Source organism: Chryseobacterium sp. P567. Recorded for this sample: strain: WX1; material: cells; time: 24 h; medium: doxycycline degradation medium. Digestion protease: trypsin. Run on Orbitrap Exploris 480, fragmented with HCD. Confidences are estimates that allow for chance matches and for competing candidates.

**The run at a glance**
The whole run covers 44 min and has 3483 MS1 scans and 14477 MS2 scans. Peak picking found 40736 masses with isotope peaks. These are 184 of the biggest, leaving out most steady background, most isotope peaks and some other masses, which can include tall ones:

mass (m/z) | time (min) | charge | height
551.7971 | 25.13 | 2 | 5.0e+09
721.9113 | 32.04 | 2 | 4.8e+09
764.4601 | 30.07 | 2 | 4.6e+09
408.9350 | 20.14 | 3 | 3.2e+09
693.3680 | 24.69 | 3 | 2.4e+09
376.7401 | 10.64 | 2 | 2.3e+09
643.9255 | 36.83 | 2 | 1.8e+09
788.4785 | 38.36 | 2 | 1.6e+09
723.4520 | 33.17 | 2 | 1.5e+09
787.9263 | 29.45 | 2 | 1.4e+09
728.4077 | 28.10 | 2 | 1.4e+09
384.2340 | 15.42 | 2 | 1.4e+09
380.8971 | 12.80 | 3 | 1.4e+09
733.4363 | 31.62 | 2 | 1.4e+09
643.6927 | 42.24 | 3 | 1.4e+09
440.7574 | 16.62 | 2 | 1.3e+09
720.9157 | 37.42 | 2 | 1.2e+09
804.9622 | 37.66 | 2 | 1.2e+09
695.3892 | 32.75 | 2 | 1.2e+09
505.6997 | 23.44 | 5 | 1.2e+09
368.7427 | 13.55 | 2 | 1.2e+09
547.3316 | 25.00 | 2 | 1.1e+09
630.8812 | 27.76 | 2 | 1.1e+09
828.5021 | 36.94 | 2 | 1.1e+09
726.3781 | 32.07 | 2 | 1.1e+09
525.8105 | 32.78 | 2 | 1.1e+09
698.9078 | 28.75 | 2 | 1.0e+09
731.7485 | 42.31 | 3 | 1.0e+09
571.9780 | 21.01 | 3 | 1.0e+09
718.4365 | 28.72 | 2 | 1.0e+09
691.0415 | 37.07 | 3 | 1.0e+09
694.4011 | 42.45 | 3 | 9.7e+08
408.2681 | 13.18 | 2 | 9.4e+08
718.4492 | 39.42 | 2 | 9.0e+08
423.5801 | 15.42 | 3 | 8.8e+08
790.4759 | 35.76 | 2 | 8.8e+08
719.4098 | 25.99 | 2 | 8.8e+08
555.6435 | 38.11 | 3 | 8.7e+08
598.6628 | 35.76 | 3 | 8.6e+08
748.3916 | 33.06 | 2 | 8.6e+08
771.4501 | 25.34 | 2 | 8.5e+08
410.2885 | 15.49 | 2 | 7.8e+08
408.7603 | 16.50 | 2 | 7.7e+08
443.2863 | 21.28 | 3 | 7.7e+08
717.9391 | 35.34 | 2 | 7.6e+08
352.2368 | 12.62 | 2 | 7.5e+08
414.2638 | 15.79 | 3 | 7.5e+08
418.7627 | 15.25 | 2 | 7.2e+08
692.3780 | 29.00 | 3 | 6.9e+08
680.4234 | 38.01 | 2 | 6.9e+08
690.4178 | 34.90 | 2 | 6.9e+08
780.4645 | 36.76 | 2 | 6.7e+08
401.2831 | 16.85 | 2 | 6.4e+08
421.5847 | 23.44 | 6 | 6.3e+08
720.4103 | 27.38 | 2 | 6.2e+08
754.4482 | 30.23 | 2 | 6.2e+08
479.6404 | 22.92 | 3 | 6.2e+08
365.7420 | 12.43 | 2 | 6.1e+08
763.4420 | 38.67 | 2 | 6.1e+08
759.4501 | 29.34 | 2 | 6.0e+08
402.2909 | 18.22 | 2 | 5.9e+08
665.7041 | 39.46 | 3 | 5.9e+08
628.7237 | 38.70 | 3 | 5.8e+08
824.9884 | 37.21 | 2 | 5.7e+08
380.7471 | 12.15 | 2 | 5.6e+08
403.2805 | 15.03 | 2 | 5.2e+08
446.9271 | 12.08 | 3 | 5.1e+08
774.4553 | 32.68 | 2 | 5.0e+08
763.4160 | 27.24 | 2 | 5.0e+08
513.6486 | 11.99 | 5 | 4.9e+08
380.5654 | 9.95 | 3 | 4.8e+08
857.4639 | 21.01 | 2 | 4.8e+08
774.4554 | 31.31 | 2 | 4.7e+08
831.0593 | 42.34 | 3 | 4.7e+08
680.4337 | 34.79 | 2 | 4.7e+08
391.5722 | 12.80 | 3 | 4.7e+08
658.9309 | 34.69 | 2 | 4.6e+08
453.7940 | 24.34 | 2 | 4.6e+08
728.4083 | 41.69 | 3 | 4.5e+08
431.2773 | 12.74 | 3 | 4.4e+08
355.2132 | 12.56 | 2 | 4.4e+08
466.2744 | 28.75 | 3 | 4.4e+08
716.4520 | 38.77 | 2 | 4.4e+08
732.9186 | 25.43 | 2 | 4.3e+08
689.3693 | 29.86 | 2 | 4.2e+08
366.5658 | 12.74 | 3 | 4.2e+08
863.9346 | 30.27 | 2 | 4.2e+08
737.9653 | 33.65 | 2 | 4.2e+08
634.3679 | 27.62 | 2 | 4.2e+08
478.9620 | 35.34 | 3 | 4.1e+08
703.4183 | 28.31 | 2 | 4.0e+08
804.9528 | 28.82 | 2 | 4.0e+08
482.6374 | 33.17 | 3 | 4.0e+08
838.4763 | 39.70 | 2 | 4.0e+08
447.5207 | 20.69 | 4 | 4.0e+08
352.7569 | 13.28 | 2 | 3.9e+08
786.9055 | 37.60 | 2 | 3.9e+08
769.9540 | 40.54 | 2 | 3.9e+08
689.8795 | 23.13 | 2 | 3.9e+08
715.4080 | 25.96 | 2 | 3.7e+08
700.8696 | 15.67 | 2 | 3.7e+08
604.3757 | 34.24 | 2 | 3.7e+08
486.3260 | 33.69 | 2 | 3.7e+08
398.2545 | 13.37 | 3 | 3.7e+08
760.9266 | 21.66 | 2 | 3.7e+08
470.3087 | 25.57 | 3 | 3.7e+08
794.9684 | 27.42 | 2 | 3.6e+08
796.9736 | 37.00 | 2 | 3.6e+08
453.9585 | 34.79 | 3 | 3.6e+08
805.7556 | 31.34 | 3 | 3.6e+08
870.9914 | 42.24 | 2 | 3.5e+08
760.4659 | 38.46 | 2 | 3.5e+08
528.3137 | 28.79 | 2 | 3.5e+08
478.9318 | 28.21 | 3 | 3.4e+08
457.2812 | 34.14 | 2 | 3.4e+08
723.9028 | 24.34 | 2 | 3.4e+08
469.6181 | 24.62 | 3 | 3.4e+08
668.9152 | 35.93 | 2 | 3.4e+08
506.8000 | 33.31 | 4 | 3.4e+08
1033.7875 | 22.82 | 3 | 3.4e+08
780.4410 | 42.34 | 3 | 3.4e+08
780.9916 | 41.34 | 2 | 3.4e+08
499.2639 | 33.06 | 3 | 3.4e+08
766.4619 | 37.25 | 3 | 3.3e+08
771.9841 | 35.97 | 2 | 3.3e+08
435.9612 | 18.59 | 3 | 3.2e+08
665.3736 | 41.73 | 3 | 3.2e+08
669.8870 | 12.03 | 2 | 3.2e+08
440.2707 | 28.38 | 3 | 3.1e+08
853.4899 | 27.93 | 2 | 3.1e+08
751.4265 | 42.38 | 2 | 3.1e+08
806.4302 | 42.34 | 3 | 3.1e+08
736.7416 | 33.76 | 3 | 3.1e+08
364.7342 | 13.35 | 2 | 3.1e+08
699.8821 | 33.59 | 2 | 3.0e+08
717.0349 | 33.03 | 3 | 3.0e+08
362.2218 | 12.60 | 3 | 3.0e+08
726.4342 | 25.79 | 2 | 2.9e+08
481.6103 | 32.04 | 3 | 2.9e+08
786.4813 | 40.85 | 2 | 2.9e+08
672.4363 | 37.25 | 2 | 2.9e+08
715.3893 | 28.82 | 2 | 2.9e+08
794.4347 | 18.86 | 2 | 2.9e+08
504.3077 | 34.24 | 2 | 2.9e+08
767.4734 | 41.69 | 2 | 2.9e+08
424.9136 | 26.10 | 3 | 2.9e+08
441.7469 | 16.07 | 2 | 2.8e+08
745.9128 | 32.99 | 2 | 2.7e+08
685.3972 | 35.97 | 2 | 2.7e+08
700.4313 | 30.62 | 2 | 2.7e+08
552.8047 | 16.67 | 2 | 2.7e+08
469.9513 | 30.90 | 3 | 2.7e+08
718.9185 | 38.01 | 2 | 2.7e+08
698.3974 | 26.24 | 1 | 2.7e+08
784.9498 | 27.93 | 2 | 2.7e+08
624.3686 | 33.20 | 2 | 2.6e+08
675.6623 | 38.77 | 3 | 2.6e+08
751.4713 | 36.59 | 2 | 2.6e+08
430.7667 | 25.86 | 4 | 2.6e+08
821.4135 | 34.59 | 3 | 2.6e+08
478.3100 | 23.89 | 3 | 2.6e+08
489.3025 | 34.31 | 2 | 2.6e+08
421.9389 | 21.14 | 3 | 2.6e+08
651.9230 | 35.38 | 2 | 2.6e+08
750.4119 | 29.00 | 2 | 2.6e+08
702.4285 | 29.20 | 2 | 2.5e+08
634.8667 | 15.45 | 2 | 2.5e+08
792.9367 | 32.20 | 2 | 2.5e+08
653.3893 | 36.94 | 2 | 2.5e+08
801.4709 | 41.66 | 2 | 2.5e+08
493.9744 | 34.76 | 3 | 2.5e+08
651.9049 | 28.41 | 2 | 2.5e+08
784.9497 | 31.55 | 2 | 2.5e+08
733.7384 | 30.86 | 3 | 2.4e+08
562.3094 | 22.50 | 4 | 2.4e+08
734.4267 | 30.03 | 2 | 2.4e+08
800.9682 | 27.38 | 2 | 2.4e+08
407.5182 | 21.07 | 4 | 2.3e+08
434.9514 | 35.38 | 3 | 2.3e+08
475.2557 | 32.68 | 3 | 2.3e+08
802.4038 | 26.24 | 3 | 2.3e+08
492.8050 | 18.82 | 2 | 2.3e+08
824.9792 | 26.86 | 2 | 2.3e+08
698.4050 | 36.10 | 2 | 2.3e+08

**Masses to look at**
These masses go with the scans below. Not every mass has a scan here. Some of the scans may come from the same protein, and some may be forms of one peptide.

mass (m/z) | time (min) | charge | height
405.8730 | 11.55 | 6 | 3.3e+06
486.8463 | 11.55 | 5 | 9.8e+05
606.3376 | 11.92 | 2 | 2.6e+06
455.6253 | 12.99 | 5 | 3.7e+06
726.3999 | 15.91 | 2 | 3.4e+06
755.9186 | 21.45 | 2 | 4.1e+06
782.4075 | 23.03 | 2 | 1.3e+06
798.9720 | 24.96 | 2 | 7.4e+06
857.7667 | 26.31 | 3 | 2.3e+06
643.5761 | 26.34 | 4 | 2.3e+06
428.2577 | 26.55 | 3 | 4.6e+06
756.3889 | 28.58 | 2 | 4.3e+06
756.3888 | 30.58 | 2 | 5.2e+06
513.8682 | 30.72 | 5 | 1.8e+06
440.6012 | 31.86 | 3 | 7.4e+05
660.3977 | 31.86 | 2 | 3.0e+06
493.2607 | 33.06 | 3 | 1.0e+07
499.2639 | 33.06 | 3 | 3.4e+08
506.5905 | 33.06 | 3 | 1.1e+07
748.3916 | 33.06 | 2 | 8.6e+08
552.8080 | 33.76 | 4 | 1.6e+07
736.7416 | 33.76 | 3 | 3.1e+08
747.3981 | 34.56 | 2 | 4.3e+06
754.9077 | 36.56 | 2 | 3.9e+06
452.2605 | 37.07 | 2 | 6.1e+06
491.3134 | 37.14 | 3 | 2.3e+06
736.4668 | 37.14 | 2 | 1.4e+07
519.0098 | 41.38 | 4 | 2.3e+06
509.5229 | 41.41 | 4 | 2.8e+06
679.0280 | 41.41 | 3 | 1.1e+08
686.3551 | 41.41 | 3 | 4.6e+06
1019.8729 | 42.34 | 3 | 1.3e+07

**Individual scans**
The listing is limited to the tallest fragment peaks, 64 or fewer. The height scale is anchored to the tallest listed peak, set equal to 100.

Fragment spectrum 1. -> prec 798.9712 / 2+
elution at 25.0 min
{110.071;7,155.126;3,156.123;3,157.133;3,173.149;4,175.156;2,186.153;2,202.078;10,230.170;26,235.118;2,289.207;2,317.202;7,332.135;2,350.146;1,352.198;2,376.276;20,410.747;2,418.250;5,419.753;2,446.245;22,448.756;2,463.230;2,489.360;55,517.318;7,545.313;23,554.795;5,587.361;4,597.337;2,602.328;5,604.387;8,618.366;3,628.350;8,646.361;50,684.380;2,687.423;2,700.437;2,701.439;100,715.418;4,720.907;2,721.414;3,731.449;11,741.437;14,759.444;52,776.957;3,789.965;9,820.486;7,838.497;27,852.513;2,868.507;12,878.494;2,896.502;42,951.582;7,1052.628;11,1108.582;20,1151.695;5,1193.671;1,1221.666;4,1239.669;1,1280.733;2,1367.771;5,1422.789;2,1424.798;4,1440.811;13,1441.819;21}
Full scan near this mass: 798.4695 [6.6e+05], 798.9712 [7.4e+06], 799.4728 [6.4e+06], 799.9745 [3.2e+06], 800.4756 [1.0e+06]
Peaks accounted for:
110.071 immonium H
230.170 cleaved tag
235.118 int(HP)
289.207 a1
317.202 b1
350.146 int(HPD)
352.198 int(TIH)
376.276 y1
410.747 y5-H2O^2+
418.250 a2
419.753 y5^2+
446.245 b2
448.756 b6^2+
463.230 int(IHPD)
489.360 y2
517.318 a3
545.313 b3
554.795 b8^2+
587.361 y3-NH3
602.328 b9-H2O^2+
604.387 y3
618.366 a4
628.350 b4-H2O
646.361 b4
701.439 y4
731.449 a5
741.437 b5-H2O
759.444 b5
789.965 p-H2O^2+
820.486 y5-H2O
838.497 y5
868.507 a6
878.494 b6-H2O
896.502 b6
951.582 y6
1052.628 y7
1108.582 b8
1151.695 y8
1193.671 a9
1221.666 b9
1280.733 y9
Likeliest peptide: [TMT6plex]-SEVTIHPDIK[TMT6plex], probability 99%
From: Long-chain fatty acid--CoA ligase (EU348_10520, A0A411DMK1, Chryseobacterium indologenes)

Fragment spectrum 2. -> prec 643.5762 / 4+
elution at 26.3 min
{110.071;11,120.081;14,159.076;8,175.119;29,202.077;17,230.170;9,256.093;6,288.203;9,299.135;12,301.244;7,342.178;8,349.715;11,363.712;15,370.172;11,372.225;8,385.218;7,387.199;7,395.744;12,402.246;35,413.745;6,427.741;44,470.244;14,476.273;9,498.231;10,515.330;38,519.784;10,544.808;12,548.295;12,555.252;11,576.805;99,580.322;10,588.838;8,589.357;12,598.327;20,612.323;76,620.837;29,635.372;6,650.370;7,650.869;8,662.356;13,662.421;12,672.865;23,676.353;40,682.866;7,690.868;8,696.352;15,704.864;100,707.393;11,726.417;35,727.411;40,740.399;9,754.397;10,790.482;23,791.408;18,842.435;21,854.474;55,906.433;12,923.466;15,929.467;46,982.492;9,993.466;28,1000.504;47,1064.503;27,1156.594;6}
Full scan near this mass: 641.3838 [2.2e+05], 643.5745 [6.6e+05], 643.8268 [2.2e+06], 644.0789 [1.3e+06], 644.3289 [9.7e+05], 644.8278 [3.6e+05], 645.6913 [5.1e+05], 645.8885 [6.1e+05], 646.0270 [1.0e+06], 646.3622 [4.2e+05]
Peaks accounted for:
110.071 immonium H
159.076 int(AS)
175.119 y1
230.170 cleaved tag
288.203 y2
299.135 int(PSGG)
301.244 a1
363.712 b4^2+
370.172 int(QPSG)
385.218 y3-NH3
387.199 y6-H2O^2+
402.246 y3
427.741 b5^2+
476.273 b2
498.231 int(PSGGAQ)
515.330 y4
519.784 b7^2+
548.295 b8^2+
576.805 b9^2+
589.357 b3
612.323 b10^2+
662.421 b4-CH4SO
676.353 b11^2+
696.352 b12-NH3^2+
704.864 b12^2+
726.417 b4
727.411 y6-CH4SO
754.397 b13^2+
790.482 b5-CH4SO
791.408 y6
842.435 y7-CH4SO
854.474 b5
906.433 y7
929.467 y8-CH4SO
993.466 y8
1000.504 y9-CH4SO
1064.503 y9
1156.594 y11-CH4SO
Likeliest peptide: [TMT6plex]-VM[Oxidation]IHQPSGGAQGVASDM[Oxidation]EINLR, probability 99%
From: ATP-dependent Clp protease proteolytic subunit (clpP, A0A0N0ZYY9, Chryseobacterium indologenes)

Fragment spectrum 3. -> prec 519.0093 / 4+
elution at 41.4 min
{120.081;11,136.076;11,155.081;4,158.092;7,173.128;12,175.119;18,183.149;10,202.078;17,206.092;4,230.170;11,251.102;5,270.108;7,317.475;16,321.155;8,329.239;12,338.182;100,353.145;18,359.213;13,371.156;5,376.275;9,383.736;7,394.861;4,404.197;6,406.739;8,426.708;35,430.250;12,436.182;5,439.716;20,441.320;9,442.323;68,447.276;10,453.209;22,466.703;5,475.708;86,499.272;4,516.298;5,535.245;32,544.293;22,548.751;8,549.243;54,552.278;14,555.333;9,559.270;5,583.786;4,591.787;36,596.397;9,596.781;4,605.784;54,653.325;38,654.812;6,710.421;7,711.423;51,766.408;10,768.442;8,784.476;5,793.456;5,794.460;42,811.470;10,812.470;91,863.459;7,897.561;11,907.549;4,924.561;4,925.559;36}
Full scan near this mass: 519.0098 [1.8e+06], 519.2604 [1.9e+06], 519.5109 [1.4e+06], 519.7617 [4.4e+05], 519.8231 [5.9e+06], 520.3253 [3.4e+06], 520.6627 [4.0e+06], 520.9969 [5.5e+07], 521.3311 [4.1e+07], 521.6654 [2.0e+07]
Peaks accounted for:
120.081 immonium F
136.076 immonium Y
158.092 y1-NH3
175.119 y1
230.170 cleaved tag
321.155 y2-NH3
338.182 y2
359.213 b1
430.250 b2
436.182 y3-NH3
453.209 y3
516.298 a3
544.293 b3
552.278 y4
653.325 y5
766.408 y6
863.459 y7
Likeliest peptide: [TMT6plex]-EANPGVDFLPLTVDYR, carrying a calcium ion in place of two protons (+37.947 Da) at an undetermined site, probability 90%
From: Polyribonucleotide nucleotidyltransferase (pnp, A0A411DQJ8, Chryseobacterium indologenes)

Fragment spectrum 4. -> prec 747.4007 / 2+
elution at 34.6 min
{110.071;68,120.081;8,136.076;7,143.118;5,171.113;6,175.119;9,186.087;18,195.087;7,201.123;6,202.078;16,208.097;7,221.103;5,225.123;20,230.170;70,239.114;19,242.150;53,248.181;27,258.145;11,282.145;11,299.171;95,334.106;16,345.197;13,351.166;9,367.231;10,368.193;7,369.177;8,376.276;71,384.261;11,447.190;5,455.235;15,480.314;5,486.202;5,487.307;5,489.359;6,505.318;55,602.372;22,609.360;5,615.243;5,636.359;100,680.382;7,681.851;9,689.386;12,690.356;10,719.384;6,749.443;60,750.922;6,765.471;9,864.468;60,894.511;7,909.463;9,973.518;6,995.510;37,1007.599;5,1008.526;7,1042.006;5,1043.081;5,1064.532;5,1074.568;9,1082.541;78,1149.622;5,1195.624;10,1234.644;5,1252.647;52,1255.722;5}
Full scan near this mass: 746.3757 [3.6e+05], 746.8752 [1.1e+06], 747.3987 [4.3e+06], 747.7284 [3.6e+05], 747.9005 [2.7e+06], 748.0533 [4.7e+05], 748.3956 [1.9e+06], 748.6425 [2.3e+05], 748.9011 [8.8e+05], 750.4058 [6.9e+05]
Peaks accounted for:
143.118 int(GL-CO)
171.113 int(GL)
186.087 int(QG)
201.123 int(LS)
225.123 b2-NH3
230.170 cleaved tag
242.150 b2
258.145 int(GLS)
282.145 b3-NH3
299.171 b3
334.106 int(SMD)
376.276 y1
447.190 int(LSMD)
487.307 y2-H2O
505.318 y2
636.359 y3
681.851 y10-H2O^2+
749.443 y4
864.468 y5
995.510 y6
1064.532 y7-H2O
1082.541 y7
1195.624 y8
1234.644 y9-H2O
1252.647 y9
Likeliest peptide: IQGLSMDIMEK[TMT6plex], probability 99%
From: Polyribonucleotide nucleotidyltransferase (pnp, A0A411DQJ8, Chryseobacterium indologenes)

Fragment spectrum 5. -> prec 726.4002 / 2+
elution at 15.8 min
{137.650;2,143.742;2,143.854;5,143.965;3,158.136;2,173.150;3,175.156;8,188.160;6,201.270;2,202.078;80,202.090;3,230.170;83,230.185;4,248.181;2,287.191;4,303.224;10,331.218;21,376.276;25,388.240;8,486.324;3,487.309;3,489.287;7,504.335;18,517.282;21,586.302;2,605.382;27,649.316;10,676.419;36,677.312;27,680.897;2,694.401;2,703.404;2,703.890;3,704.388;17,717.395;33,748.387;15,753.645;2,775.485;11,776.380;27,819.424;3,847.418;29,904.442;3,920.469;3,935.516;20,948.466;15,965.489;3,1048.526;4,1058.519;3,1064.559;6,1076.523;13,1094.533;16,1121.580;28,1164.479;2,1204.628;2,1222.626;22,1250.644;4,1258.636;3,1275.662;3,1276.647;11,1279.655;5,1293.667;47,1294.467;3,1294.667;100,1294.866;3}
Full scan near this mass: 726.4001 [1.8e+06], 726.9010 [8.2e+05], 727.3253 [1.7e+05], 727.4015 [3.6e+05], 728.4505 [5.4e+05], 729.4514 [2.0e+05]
Peaks accounted for:
230.170 cleaved tag
303.224 a1
331.218 b1
376.276 y1
388.240 b2
486.324 y2-H2O
487.309 y2-NH3
489.287 a3
504.335 y2
517.282 b3
605.382 y3
649.316 a4
676.419 y4
677.312 b4
717.395 p-H2O^2+
748.387 a5
775.485 y5
776.380 b5
819.424 a6
847.418 b6
920.469 a7
935.516 y6
948.466 b7
1048.526 a8
1058.519 b8-H2O
1064.559 y7
1076.523 b8
1121.580 y8
Likeliest peptide: [TMT6plex]-TGEC[Carbamidomethyl]VATQK[TMT6plex], probability 99%
From: Gliding motility-associated C-terminal domain-containing protein (EU348_17505, A0A411DRC3, Chryseobacterium indologenes)

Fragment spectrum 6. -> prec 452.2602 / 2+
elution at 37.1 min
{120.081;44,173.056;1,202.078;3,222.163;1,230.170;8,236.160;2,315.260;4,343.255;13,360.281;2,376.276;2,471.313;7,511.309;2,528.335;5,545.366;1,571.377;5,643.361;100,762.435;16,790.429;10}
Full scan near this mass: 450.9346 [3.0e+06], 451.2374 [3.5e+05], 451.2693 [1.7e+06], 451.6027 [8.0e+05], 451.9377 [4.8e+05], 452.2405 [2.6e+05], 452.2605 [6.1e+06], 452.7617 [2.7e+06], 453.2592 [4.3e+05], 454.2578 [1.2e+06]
Peaks accounted for: -
Likeliest peptide: not identified

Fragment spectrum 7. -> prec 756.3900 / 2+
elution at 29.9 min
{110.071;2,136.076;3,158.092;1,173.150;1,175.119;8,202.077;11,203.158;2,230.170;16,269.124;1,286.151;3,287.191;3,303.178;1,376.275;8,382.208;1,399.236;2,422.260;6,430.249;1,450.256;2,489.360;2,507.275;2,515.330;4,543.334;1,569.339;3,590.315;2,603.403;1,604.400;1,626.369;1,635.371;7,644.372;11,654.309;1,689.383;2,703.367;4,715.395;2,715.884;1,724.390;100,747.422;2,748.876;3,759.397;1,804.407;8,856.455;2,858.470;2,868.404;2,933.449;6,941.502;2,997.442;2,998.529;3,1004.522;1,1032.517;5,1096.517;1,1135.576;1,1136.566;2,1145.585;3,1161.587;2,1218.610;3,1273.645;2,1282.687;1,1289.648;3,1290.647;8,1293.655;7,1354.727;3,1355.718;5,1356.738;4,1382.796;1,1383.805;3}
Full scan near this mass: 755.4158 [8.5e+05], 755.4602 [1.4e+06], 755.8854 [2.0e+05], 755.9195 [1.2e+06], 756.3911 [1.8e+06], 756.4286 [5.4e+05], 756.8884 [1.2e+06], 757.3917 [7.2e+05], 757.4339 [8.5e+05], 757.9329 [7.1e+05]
Peaks accounted for:
136.076 immonium Y
158.092 y1-NH3
175.119 y1
230.170 cleaved tag
286.151 y2-NH3
287.191 b1
303.178 y2
399.236 y3-NH3
422.260 a2
450.256 b2
507.275 b3
515.330 y4
590.315 b4-CH4SO
644.372 y5
654.309 b4
689.383 b5-CH4SO
724.390 p-CH4SO^2+
759.397 y6
804.407 b6-CH4SO
858.470 y7
868.404 b6
933.449 b7-CH4SO
941.502 y8-CH4SO
997.442 b7
998.529 y9-CH4SO
1032.517 b8-CH4SO
1096.517 b8
1161.587 y10-CH4SO
Likeliest peptide: [TMT6plex]-GYGM[Oxidation]VDEVLQR, probability 99%
From: ATP-dependent Clp protease proteolytic subunit (clpP, A0A0N0ZYY9, Chryseobacterium indologenes)

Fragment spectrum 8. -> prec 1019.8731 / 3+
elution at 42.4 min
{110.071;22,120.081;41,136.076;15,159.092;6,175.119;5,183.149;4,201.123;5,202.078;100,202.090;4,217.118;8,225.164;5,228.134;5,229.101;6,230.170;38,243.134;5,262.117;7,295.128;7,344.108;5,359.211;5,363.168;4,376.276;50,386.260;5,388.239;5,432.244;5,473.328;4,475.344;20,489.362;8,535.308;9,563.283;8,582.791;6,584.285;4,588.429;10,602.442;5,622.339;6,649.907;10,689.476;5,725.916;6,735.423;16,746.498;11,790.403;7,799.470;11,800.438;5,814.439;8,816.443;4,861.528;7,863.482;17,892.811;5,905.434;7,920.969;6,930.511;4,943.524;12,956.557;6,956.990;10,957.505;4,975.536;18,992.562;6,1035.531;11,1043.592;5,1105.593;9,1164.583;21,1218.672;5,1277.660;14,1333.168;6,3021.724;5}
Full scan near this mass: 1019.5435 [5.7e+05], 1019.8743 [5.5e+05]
Peaks accounted for:
120.081 immonium F
230.170 cleaved tag
363.168 int(TFN)
376.276 y1
388.239 b2
475.344 y2
535.308 b3
588.429 y3
622.339 b4
689.476 y4
735.423 b5
746.498 y5
861.528 y6
863.482 b6
1035.531 b8
1105.593 y8
1164.583 b9
1218.672 y9
1277.660 b10
Likeliest peptide: [TMT6plex]-SAFSLQGDELSTFNLLEDDGTIVK[TMT6plex], probability 90%

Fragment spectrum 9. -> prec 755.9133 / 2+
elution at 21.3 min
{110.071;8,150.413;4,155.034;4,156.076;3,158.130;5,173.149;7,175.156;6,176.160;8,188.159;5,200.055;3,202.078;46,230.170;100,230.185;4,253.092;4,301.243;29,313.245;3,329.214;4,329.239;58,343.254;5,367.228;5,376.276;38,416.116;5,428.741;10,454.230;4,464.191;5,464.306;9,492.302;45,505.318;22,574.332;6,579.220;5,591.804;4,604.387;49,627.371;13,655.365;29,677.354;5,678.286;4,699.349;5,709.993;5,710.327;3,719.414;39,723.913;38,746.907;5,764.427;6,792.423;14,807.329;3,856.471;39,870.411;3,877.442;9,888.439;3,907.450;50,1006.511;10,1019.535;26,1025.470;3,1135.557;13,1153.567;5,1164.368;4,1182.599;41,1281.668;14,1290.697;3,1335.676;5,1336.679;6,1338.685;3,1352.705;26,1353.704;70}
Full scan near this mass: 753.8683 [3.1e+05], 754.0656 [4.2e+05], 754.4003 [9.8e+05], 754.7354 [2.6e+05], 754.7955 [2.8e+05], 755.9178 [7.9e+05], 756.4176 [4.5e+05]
Peaks accounted for:
110.071 immonium H
230.170 cleaved tag
253.092 int(HD)
301.243 a1
329.239 b1
376.276 y1
428.741 y5^2+
454.230 b5^2+
464.191 int(YYH)
464.306 a2
492.302 b2
505.318 y2
579.220 int(YYHD)
591.804 y7^2+
604.387 y3
627.371 a3
655.365 b3
719.414 y4
746.907 p-H2O^2+
764.427 a4
792.423 b4
856.471 y5
907.450 b5
1006.511 b6
1019.535 y6
1135.557 b7
1182.599 y7
Likeliest peptide: [TMT6plex]-VYYHDVEK[TMT6plex], probability 90%
From: Polyribonucleotide nucleotidyltransferase (pnp, A0A411DQJ8, Chryseobacterium indologenes)

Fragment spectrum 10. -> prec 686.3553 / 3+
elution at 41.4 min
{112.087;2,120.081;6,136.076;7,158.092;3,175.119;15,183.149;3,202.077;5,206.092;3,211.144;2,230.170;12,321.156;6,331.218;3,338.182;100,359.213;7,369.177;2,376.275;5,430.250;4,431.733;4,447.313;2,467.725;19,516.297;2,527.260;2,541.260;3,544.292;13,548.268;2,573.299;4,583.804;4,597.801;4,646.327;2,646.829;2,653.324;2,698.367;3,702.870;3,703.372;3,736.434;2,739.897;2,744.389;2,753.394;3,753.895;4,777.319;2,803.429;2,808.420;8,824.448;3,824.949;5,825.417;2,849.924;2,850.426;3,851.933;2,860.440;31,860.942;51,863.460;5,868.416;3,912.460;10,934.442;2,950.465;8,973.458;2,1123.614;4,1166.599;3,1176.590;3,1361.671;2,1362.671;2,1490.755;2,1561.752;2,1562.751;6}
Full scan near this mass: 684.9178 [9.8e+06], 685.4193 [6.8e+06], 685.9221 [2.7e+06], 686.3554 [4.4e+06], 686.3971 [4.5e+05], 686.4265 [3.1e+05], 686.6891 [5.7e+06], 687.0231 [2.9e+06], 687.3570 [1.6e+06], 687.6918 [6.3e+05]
Compared with scan 3, this peptide measures about 15.96 Da lighter. Shared peaks include scan 3's b1, b2, b3, y1, y2, y5 and y7.
Peaks accounted for:
112.087 immonium R-NH3
120.081 immonium F
136.076 immonium Y
158.092 y1-NH3
175.119 y1
183.149 int(LP-CO)
211.144 int(LP)
230.170 cleaved tag
321.156 y2-NH3
331.218 a1
338.182 y2
359.213 b1
430.250 b2
516.297 a3
544.292 b3
653.324 y5
698.367 b5
849.924 y15^2+
850.426 y15^2+ isotope
863.460 y7
934.442 b7
1123.614 y9
1176.590 b9-H2O
Likeliest peptide: [TMT6plex]-EANPGVDFLPLTVDYR with a sodium ion in place of a proton (+21.982 Da); the site is not settled, probability 90%
From: Polyribonucleotide nucleotidyltransferase (pnp, A0A411DQJ8, Chryseobacterium indologenes)

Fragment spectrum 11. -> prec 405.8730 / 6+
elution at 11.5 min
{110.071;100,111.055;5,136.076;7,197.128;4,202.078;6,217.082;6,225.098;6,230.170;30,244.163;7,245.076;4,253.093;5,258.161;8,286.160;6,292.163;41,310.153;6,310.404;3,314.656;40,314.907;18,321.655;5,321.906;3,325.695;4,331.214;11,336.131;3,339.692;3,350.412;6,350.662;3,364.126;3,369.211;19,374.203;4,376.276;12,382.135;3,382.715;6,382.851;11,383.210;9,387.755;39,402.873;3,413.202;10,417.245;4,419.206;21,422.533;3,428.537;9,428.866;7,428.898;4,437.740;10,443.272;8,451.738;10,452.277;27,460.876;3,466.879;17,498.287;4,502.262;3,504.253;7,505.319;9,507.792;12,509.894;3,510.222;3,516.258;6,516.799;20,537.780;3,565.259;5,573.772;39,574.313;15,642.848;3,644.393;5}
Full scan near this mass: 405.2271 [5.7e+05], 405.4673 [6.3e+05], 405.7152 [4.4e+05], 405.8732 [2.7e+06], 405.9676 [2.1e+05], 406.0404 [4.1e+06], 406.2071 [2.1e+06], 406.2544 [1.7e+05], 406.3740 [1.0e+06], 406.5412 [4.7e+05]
Peaks accounted for:
110.071 immonium H
136.076 immonium Y
217.082 int(ED-CO)
225.098 int(SH)
230.170 cleaved tag
245.076 int(ED)
253.093 int(DH)
258.161 b2^2+
331.214 y3^2+
339.692 b3^2+
364.126 int(HED-H2O)
374.203 b4-H2O^2+
376.276 y1
382.135 int(HED)
382.851 b7^3+
383.210 b4^2+
387.755 y4^2+
402.873 p-H2O^6+
428.537 b8^3+
428.898 y8^3+
443.272 y5-H2O^2+
451.738 b5^2+
452.277 y5^2+
466.879 b9^3+
498.287 b2-NH3
505.319 y2
507.792 y6-H2O^2+
509.894 b10^3+
516.258 b6^2+
516.799 y6^2+
565.259 b7-NH3^2+
573.772 b7^2+
574.313 y7^2+
644.393 y3-NH3
Likeliest peptide: [TMT6plex]-REYSHEDHDEEIREK[TMT6plex], probability 99%
From: Polyribonucleotide nucleotidyltransferase (pnp, A0A411DQJ8, Chryseobacterium indologenes)

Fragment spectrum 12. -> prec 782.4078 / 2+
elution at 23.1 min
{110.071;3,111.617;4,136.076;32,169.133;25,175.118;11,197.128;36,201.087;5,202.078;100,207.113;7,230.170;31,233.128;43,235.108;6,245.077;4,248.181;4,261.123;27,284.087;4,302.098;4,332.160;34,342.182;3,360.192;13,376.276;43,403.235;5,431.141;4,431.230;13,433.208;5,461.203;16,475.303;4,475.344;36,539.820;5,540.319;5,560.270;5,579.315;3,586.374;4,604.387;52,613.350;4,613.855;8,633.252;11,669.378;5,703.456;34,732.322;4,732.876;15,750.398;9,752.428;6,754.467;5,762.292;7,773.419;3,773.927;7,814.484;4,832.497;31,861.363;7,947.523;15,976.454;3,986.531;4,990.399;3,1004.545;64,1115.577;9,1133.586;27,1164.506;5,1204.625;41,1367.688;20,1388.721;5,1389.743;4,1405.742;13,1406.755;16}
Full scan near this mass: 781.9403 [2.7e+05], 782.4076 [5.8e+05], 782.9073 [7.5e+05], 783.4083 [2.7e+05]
Peaks accounted for:
136.076 immonium Y
169.133 a2
197.128 b2
201.087 int(AE)
207.113 int(YA-CO)
230.170 cleaved tag
233.128 int(PY-CO)
235.108 int(YA)
245.077 int(DE)
261.123 int(PY)
284.087 int(EGD-H2O)
302.098 int(EGD)
332.160 int(PYA)
342.182 b3-H2O
360.192 b3
376.276 y1
403.235 a4
431.141 int(EGDE)
431.230 b4
461.203 int(PYAE)
475.344 y2
560.270 b5
586.374 y3-H2O
604.387 y3
633.252 int(PYAEGD)
703.456 y4
732.322 b7
732.876 y11^2+
814.484 y5-H2O
832.497 y5
861.363 b8
947.523 y6
986.531 y7-H2O
1004.545 y7
1115.577 y8-H2O
1133.586 y8
1204.625 y9
1367.688 y10
Likeliest peptide: VPYAEGDEVEVK[TMT6plex], probability 99%
From: Polyribonucleotide nucleotidyltransferase (pnp, A0A411DQJ8, Chryseobacterium indologenes)

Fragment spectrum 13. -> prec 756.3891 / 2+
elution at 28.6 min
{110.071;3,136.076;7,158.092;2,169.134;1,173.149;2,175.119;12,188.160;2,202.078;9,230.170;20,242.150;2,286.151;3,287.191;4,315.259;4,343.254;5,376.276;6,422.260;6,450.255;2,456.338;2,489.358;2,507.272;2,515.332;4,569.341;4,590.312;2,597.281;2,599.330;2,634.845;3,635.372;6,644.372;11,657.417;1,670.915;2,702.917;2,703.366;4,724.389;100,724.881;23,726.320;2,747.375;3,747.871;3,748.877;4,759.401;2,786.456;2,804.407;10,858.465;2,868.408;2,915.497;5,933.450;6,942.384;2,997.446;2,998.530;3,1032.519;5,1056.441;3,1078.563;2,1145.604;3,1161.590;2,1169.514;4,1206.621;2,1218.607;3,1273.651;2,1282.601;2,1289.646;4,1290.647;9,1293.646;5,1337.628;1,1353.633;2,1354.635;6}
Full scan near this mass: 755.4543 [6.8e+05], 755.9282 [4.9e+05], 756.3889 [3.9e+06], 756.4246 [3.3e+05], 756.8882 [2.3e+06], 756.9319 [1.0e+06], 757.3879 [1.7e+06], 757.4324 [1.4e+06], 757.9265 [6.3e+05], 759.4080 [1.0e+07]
The same precursor as scan 7. The peaks in common include scan 7's b3, b6, b7, y1, y4, y5, y6 and y7.
Peaks accounted for:
136.076 immonium Y
158.092 y1-NH3
175.119 y1
230.170 cleaved tag
286.151 y2-NH3
287.191 b1
422.260 a2
450.255 b2
507.272 b3
515.332 y4
590.312 b4-CH4SO
644.372 y5
724.389 p-CH4SO^2+
747.871 p-NH3^2+
759.401 y6
804.407 b6-CH4SO
858.465 y7
868.408 b6
933.450 b7-CH4SO
997.446 b7
998.530 y9-CH4SO
1032.519 b8-CH4SO
1145.604 b9-CH4SO
1161.590 y10-CH4SO
Likeliest peptide: [TMT6plex]-GYGM[Oxidation]VDEVLQR, probability 99%
From: ATP-dependent Clp protease proteolytic subunit (clpP, A0A0N0ZYY9, Chryseobacterium indologenes)

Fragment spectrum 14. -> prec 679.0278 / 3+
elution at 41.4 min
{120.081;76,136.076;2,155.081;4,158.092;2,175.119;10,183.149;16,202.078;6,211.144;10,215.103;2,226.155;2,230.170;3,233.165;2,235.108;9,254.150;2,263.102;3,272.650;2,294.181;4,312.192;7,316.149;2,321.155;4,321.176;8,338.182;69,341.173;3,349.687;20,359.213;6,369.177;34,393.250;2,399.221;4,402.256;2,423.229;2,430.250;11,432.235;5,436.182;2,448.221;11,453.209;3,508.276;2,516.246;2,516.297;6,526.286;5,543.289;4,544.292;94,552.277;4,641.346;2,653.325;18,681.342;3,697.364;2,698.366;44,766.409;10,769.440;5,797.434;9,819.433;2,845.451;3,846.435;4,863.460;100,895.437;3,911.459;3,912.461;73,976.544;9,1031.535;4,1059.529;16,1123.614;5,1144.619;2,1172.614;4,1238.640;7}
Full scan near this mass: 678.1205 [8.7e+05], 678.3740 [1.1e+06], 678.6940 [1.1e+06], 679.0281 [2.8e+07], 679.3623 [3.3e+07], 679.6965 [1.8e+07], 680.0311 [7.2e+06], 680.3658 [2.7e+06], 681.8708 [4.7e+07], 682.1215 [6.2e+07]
Compared with scan 10, this peptide measures about 21.98 Da lighter. Shared peaks include that scan's b2, b3, b5, y1, y2, y5, y7 and y9. Shifted by that mass: that scan's b7 to 912.461.
Peaks accounted for:
120.081 immonium F
136.076 immonium Y
155.081 int(PG)
158.092 y1-NH3
175.119 y1
183.149 int(LP-CO)
211.144 int(LP)
215.103 int(VD)
230.170 cleaved tag
235.108 int(DF-CO)
254.150 int(PGV)
263.102 int(DF)
294.181 int(PLT-H2O)
312.192 int(PLT)
316.149 int(TVD)
321.155 y2-NH3
338.182 y2
359.213 b1
369.177 int(PGVD)
402.256 a2
423.229 y7-H2O^2+
430.250 b2
432.235 y7^2+
436.182 y3-NH3
453.209 y3
516.246 int(PGVDF)
516.297 a3
526.286 b3-H2O
544.292 b3
552.277 y4
641.346 b4
653.325 y5
681.342 b5-NH3
698.366 b5
766.409 y6
769.440 a6
797.434 b6
845.451 y7-H2O
846.435 y7-NH3
863.460 y7
895.437 b7-NH3
912.461 b7
976.544 y8
1031.535 a8
1059.529 b8
1123.614 y9
1144.619 a9
1172.614 b9
1238.640 y10
Likeliest peptide: [TMT6plex]-EANPGVDFLPLTVDYR, probability 99%
From: Polyribonucleotide nucleotidyltransferase (pnp, A0A411DQJ8, Chryseobacterium indologenes)

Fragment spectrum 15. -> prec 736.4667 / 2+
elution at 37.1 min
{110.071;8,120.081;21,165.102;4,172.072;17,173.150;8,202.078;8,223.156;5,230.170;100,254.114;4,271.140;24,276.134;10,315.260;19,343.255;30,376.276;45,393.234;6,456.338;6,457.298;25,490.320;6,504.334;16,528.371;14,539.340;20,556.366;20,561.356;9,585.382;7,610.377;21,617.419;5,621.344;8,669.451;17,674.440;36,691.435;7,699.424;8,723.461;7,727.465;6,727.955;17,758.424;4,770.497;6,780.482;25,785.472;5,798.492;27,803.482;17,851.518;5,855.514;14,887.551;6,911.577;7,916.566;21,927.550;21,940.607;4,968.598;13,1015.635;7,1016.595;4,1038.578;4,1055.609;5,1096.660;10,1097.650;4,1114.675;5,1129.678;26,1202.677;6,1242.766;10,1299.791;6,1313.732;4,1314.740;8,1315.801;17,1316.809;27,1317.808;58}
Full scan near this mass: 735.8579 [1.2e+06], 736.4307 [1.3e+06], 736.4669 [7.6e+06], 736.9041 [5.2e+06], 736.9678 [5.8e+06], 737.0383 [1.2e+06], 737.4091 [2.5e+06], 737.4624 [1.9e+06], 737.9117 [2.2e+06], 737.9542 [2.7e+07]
Peaks accounted for:
230.170 cleaved tag
315.260 a1
343.255 b1
376.276 y1
456.338 b2
490.320 y2
561.356 y3
585.382 b3
674.440 y4
699.424 b4
727.465 p-H2O^2+
727.955 p-NH3^2+
770.497 a5
780.482 b5-H2O
798.492 b5
887.551 y6
911.577 b6
1016.595 y7
1096.660 b8
1129.678 y8
Likeliest peptide: [TMT6plex]-ILENVIANK[TMT6plex], probability 99%
From: Long-chain fatty acid--CoA ligase (EU348_10520, A0A411DMK1, Chryseobacterium indologenes)

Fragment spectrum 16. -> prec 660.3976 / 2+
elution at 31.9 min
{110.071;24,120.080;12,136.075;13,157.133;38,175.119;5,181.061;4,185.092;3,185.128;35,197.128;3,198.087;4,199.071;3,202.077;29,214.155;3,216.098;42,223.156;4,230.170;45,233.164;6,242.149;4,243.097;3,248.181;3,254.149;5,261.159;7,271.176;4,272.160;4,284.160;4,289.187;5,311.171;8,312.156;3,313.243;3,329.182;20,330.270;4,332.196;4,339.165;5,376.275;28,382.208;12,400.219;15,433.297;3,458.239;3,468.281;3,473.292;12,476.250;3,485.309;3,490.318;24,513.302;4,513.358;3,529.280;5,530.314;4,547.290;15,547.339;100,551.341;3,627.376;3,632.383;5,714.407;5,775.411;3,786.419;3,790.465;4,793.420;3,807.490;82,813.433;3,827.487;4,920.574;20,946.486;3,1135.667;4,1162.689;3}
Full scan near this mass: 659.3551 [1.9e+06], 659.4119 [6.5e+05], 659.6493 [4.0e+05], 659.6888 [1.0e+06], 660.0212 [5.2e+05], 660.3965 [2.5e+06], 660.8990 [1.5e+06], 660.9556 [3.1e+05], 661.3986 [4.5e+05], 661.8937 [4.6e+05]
Peaks accounted for:
120.080 immonium F
157.133 a2
185.128 b2
198.087 int(SQ-H2O)
214.155 int(QI-CO)
216.098 int(SQ)
230.170 cleaved tag
233.164 int(IF-CO)
242.149 int(QI)
254.149 b3-H2O
261.159 int(IF)
272.160 b3
311.171 int(ISQ-H2O)
329.182 int(ISQ)
376.275 y1
382.208 b4-H2O
400.219 b4
473.292 y2-NH3
476.250 int(SQIF)
485.309 a5
490.318 y2
513.302 b5
530.314 y3-NH3
547.339 y3
790.465 y5-NH3
807.490 y5
920.574 y6
1135.667 y8
Likeliest peptide: AISQIFIGNK[TMT6plex], probability 99%
From: Efflux RND transporter permease subunit (EU348_05800, A0A411DK41, Chryseobacterium indologenes)

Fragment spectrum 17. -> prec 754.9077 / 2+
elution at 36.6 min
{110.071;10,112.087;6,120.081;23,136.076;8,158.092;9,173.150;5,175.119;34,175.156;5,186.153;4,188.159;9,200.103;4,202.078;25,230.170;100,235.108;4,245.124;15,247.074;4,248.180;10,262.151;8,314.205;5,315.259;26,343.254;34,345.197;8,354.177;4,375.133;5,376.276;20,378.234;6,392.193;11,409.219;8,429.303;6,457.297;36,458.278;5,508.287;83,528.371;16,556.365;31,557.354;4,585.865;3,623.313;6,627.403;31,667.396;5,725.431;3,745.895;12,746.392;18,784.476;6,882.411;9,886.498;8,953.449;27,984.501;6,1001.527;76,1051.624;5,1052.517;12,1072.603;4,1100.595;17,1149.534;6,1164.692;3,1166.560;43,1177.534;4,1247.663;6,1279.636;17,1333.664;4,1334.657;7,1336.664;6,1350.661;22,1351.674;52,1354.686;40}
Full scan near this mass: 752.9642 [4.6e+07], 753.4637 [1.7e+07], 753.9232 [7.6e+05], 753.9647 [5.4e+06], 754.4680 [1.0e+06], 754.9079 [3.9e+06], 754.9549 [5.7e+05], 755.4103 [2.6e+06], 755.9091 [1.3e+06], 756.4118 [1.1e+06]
Peaks accounted for:
112.087 immonium R-NH3
120.081 immonium F
158.092 y1-NH3
175.119 y1
200.103 int(AQ)
230.170 cleaved tag
235.108 int(FS)
245.124 y2-NH3
247.074 int(MD)
262.151 y2
315.259 a1
343.254 b1
375.133 int(QMD)
392.193 y3-NH3
409.219 y3
429.303 a2
457.297 b2
508.287 y4
528.371 a3
556.365 b3
623.313 y5
627.403 b4
745.895 p-H2O^2+
746.392 p-NH3^2+
882.411 y7
886.498 b6
953.449 y8
984.501 b7-NH3
1001.527 b7
1052.517 y9
1072.603 a8
1100.595 b8
1149.534 y10-NH3
1166.560 y10
1247.663 b9
Likeliest peptide: [TMT6plex]-LNVAQMDVFSR, probability 99%
From: ATP-dependent Clp protease proteolytic subunit (clpP, A0A0N0ZYY9, Chryseobacterium indologenes)

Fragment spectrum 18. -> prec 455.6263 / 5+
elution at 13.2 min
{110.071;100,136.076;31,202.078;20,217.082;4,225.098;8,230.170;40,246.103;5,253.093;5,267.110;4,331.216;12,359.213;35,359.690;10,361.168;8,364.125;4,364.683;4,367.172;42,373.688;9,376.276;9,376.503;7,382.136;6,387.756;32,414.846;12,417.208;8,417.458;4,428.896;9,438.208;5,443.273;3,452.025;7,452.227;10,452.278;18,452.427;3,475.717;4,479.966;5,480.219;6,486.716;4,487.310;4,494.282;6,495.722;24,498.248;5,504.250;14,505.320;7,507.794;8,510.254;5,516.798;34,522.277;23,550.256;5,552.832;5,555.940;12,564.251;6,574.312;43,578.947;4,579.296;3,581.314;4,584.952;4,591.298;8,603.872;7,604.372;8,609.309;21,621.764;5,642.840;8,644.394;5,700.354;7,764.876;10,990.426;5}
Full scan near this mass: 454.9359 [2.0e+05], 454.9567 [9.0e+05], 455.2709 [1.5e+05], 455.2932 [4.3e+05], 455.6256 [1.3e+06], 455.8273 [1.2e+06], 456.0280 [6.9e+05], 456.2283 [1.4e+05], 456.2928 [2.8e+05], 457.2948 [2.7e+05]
Compared with scan 11, this peptide measures about 156.10 Da lighter. Recurring here: that scan's y1, y2, y3^2+, y4^2+, y5^2+, y6^2+, y7^2+ and y8^3+. Moved by the same mass, divided by the ion's charge: scan 11's b5^2+ to 373.688 (b4^2+ here), b6^2+ to 438.208 (b5^2+ here), b7^2+ to 495.722 (b6^2+ here), b8^3+ to 376.503 (b7^3+ here), b9^3+ to 414.846 (b8^3+ here).
Peaks accounted for:
110.071 immonium H
136.076 immonium Y
225.098 int(SH)
230.170 cleaved tag
253.093 int(DH)
267.110 int(HE)
331.216 y3^2+
359.213 b1
364.125 int(HED-H2O)
364.683 b4-H2O^2+
373.688 b4^2+
376.276 y1
376.503 b7^3+
382.136 int(HED)
387.756 y4^2+
414.846 b8^3+
428.896 y8^3+
438.208 b5^2+
443.273 y5-H2O^2+
452.025 p-H2O^5+
452.227 p-H2O^5+ isotope
452.278 y5^2+
452.427 p-H2O^5+ 2nd isotope
486.716 b6-H2O^2+
487.310 y2-H2O
494.282 a2
495.722 b6^2+
505.320 y2
507.794 y6-H2O^2+
510.254 y10^3+
516.798 y6^2+
522.277 b2
555.940 y11^3+
564.251 b7^2+
574.312 y7^2+
581.314 a3
584.952 y12^3+
591.298 b3-H2O
609.309 b3
621.764 b8^2+
642.840 y8^2+
644.394 y3-NH3
700.354 y9^2+
764.876 y10^2+
Likeliest peptide: [TMT6plex]-EYSHEDHDEEIREK[TMT6plex], probability 99%
From: Polyribonucleotide nucleotidyltransferase (pnp, A0A411DQJ8, Chryseobacterium indologenes)

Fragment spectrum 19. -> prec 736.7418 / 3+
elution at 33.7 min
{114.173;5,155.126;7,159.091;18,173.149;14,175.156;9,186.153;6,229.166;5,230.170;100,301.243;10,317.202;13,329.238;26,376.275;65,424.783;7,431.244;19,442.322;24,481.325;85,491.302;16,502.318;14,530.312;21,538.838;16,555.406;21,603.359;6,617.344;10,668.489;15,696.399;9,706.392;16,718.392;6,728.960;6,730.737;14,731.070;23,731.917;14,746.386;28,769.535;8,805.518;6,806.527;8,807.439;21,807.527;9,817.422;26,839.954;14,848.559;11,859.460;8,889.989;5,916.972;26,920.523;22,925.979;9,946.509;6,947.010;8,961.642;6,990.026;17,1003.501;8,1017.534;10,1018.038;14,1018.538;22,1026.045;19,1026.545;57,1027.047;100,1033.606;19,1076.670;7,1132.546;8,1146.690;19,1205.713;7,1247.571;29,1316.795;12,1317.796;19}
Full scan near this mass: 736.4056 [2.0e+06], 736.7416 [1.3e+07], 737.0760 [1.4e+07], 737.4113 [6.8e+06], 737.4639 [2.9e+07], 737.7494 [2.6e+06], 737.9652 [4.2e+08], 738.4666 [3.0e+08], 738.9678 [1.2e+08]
Peaks accounted for:
159.091 immonium W
230.170 cleaved tag
317.202 b1
376.275 y1
424.783 y3^2+
431.244 b2
481.325 y4^2+
491.302 y2
538.838 y5^2+
603.359 y6^2+
696.399 y7^2+
718.392 a5
730.737 p-H2O^3+
731.070 p-NH3^3+
731.917 y8^2+
746.386 b5
817.422 b6
848.559 y3
859.460 b11^2+
916.972 b12^2+
946.509 y12^2+
947.010 y12^2+ isotope
961.642 y4
1003.501 b7
1076.670 y5
1132.546 b8
1205.713 y6
1247.571 b9
Likeliest peptide: [TMT6plex]-SNISDAWEDIK[TMT6plex]DK[TMT6plex], probability 99%
From: Uncharacterized protein (EG352_07930, A0AAD0YV16, Chryseobacterium indologenes)

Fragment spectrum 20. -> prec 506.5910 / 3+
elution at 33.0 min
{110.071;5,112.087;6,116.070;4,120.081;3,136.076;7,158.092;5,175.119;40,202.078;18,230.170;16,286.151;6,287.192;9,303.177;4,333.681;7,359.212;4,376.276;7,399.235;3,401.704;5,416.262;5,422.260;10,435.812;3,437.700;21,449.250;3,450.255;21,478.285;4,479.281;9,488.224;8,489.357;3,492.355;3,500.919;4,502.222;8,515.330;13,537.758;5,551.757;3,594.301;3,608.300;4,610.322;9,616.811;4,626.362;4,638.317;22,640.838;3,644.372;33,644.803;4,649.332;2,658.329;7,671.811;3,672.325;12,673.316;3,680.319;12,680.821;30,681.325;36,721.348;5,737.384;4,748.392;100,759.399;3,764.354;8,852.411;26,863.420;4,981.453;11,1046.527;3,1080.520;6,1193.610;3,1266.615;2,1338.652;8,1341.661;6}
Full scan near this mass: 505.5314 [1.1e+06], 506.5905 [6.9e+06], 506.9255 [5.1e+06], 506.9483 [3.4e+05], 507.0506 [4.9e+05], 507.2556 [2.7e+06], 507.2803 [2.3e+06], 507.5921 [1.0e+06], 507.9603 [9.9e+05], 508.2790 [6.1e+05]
Compared with scan 7, this peptide measures about 5.99 Da heavier. Shared peaks include scan 7's b1, b2, y1, y2, y4 and y5.
Peaks accounted for:
112.087 immonium R-NH3
136.076 immonium Y
158.092 y1-NH3
175.119 y1
230.170 cleaved tag
286.151 y2-NH3
287.192 b1
303.177 y2
399.235 y3-NH3
416.262 y3
422.260 a2
450.255 b2
479.281 a3
500.919 p-NH3^3+
515.330 y4
610.322 a4
626.362 y5-H2O
638.317 b4
644.372 y5
737.384 b5
764.354 y6-NH3
863.420 y7-NH3
Likeliest peptide: [TMT6plex]-GYGMVDEVLQR, carrying a sodium ion in place of a proton (+21.982 Da) at an undetermined site, probability 90%
From: ATP-dependent Clp protease proteolytic subunit (clpP, A0A0N0ZYY9, Chryseobacterium indologenes)

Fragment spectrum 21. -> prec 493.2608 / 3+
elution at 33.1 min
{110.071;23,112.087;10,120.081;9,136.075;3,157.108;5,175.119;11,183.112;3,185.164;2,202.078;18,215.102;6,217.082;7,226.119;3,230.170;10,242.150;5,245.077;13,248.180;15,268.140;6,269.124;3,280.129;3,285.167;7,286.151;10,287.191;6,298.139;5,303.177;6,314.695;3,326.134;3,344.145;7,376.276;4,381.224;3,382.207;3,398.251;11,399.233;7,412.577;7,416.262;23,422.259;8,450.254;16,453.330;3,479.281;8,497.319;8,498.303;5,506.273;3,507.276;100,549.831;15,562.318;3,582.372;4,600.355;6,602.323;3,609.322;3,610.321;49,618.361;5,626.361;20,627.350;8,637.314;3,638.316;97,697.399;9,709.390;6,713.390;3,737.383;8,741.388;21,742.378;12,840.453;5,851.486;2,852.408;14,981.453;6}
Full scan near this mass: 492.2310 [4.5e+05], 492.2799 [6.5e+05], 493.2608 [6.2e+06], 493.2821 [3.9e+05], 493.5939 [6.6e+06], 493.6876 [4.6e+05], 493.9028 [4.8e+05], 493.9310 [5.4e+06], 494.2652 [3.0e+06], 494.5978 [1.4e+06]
Peaks accounted for: -
Likeliest peptide: unknown

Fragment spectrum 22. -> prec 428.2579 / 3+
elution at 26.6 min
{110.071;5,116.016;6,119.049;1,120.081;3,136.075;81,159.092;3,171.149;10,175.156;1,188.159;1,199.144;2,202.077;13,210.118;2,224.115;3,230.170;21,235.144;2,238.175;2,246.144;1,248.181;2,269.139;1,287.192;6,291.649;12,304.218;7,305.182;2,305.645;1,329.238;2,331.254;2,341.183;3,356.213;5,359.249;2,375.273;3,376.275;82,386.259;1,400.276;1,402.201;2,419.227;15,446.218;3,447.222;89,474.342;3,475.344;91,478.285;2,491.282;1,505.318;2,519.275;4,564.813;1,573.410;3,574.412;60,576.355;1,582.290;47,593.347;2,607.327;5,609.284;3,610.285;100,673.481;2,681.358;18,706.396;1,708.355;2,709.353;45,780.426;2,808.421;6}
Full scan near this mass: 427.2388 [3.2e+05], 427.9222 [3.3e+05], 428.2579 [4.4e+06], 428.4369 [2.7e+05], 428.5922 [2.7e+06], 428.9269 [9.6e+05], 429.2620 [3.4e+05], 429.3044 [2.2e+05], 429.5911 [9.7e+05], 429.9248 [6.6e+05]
Peaks accounted for:
136.075 immonium Y
171.149 int(VV-CO)
199.144 int(VV)
230.170 cleaved tag
238.175 y2^2+
287.192 b1
359.249 y1-NH3
376.275 y1
419.227 a2
447.222 b2
475.344 y2
574.412 y3
582.290 a3
610.285 b3
673.481 y4
681.358 a4
709.353 b4
780.426 a5
808.421 b5
Likeliest peptide: [TMT6plex]-GC[Carbamidomethyl]YVVVK[TMT6plex], probability 99%
From: Gliding motility-associated C-terminal domain-containing protein (EU348_17505, A0A411DRC3, Chryseobacterium indologenes)

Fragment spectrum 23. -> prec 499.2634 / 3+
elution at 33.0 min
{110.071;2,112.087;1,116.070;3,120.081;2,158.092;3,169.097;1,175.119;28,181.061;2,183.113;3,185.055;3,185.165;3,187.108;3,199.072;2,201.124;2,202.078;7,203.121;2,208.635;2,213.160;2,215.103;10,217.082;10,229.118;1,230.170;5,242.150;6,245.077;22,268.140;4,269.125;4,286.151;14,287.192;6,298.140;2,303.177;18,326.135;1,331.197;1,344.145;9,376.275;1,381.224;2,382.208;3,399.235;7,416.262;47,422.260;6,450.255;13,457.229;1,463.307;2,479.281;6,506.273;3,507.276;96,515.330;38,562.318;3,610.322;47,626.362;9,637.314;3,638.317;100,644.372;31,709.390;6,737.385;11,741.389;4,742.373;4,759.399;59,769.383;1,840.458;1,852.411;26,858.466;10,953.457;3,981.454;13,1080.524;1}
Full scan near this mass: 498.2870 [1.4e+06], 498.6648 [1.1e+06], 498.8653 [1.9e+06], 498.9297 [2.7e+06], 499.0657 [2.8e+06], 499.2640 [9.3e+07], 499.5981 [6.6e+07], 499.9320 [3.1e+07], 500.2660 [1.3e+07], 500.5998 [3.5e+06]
Compared with scan 13, the neutral mass is about 16.00 Da lighter. Recurring here: scan 13's b1, b2, b3, y1, y4, y5, y6 and y7. Shifted by that mass: that scan's b6 to 852.411, b7 to 981.454.
Peaks accounted for:
112.087 immonium R-NH3
158.092 y1-NH3
175.119 y1
185.165 int(VL-CO)
187.108 int(VD-CO)
201.124 int(EV-CO)
208.635 y3^2+
213.160 int(VL)
215.103 int(VD)
217.082 int(DE-CO)
229.118 int(EV)
230.170 cleaved tag
242.150 int(LQ)
245.077 int(DE)
286.151 y2-NH3
287.192 b1
303.177 y2
326.135 int(VDE-H2O)
344.145 int(VDE)
399.235 y3-NH3
416.262 y3
422.260 a2
450.255 b2
457.229 int(DEVL)
479.281 a3
507.276 b3
515.330 y4
610.322 a4
626.362 y5-H2O
638.317 b4
644.372 y5
709.390 a5
737.385 b5
741.389 y6-H2O
742.373 y6-NH3
759.399 y6
840.458 y7-H2O
852.411 b6
858.466 y7
953.457 a7
981.454 b7
1080.524 b8
Likeliest peptide: [TMT6plex]-GYGMVDEVLQR, probability 99%
From: ATP-dependent Clp protease proteolytic subunit (clpP, A0A0N0ZYY9, Chryseobacterium indologenes)

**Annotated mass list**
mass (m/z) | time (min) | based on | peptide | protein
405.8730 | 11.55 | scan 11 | [TMT6plex]-REYSHEDHDEEIREK[TMT6plex] | pnp
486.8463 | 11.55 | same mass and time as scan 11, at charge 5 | [TMT6plex]-REYSHEDHDEEIREK[TMT6plex] | pnp
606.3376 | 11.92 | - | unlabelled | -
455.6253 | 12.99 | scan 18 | [TMT6plex]-EYSHEDHDEEIREK[TMT6plex] | pnp
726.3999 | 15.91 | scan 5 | [TMT6plex]-TGEC[Carbamidomethyl]VATQK[TMT6plex] | Gliding motility-associated C-terminal domain-containing protein (A0A411DRC3)
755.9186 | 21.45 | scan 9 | [TMT6plex]-VYYHDVEK[TMT6plex] | pnp
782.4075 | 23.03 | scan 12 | VPYAEGDEVEVK[TMT6plex] | pnp
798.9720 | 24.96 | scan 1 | [TMT6plex]-SEVTIHPDIK[TMT6plex] | Long-chain fatty acid--CoA ligase (A0A411DMK1)
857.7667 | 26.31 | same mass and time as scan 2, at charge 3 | [TMT6plex]-VM[Oxidation]IHQPSGGAQGVASDM[Oxidation]EINLR | clpP
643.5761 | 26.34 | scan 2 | [TMT6plex]-VM[Oxidation]IHQPSGGAQGVASDM[Oxidation]EINLR | clpP
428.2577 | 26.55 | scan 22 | [TMT6plex]-GC[Carbamidomethyl]YVVVK[TMT6plex] | Gliding motility-associated C-terminal domain-containing protein (A0A411DRC3)
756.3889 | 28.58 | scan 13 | [TMT6plex]-GYGM[Oxidation]VDEVLQR | clpP
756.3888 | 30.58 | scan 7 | [TMT6plex]-GYGM[Oxidation]VDEVLQR | clpP
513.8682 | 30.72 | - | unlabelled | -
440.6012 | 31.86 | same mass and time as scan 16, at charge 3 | AISQIFIGNK[TMT6plex] | Efflux RND transporter permease subunit (A0A411DK41)
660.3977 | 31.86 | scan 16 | AISQIFIGNK[TMT6plex] | Efflux RND transporter permease subunit (A0A411DK41)
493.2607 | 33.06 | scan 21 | unlabelled | -
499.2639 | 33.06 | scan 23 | [TMT6plex]-GYGMVDEVLQR | clpP
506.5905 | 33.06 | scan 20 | [TMT6plex]-GYGMVDEVLQR with a sodium ion in place of a proton (+21.982 Da); the site is not settled | clpP
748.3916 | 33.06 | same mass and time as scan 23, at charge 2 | [TMT6plex]-GYGMVDEVLQR | clpP
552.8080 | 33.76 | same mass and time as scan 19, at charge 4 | [TMT6plex]-SNISDAWEDIK[TMT6plex]DK[TMT6plex] | Uncharacterized protein (A0AAD0YV16)
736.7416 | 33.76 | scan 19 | [TMT6plex]-SNISDAWEDIK[TMT6plex]DK[TMT6plex] | Uncharacterized protein (A0AAD0YV16)
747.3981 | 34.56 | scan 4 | IQGLSMDIMEK[TMT6plex] | pnp
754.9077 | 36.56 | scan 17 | [TMT6plex]-LNVAQMDVFSR | clpP
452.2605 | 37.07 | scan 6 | unlabelled | -
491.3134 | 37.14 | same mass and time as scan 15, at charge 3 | [TMT6plex]-ILENVIANK[TMT6plex] | Long-chain fatty acid--CoA ligase (A0A411DMK1)
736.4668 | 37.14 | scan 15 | [TMT6plex]-ILENVIANK[TMT6plex] | Long-chain fatty acid--CoA ligase (A0A411DMK1)
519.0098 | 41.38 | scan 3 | [TMT6plex]-EANPGVDFLPLTVDYR with a calcium ion in place of two protons (+37.947 Da); the site is not settled | pnp
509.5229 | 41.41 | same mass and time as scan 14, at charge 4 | [TMT6plex]-EANPGVDFLPLTVDYR | pnp
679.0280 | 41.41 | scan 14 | [TMT6plex]-EANPGVDFLPLTVDYR | pnp
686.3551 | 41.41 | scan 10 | [TMT6plex]-EANPGVDFLPLTVDYR, carrying a sodium ion in place of a proton (+21.982 Da) at an undetermined site | pnp
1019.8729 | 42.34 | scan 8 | [TMT6plex]-SAFSLQGDELSTFNLLEDDGTIVK[TMT6plex] | -

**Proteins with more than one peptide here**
- Scans 1 and 15: 2 peptides of Long-chain fatty acid--CoA ligase (EU348_10520, A0A411DMK1, Chryseobacterium indologenes). These scans cover residues 3-11 and 121-130 of its 462 residues.
- Scans 2, 7, 13, 17, 20 and 23: 3 peptides of ATP-dependent Clp protease proteolytic subunit (clpP, A0A0N0ZYY9, Chryseobacterium indologenes). These scans cover residues 44-54, 151-172 and 213-223 of its 228 residues.
- Scans 3, 4, 9, 10, 11, 12, 14 and 18: 6 peptides of Polyribonucleotide nucleotidyltransferase (pnp, A0A411DQJ8, Chryseobacterium indologenes). These scans cover residues 52-67, 236-250, 303-310, 519-529 and 673-684 of its 751 residues.
- Scans 5 and 22: 2 peptides of Gliding motility-associated C-terminal domain-containing protein (EU348_17505, A0A411DRC3, Chryseobacterium indologenes). These scans cover residues 447-453 and 514-522 of its 690 residues.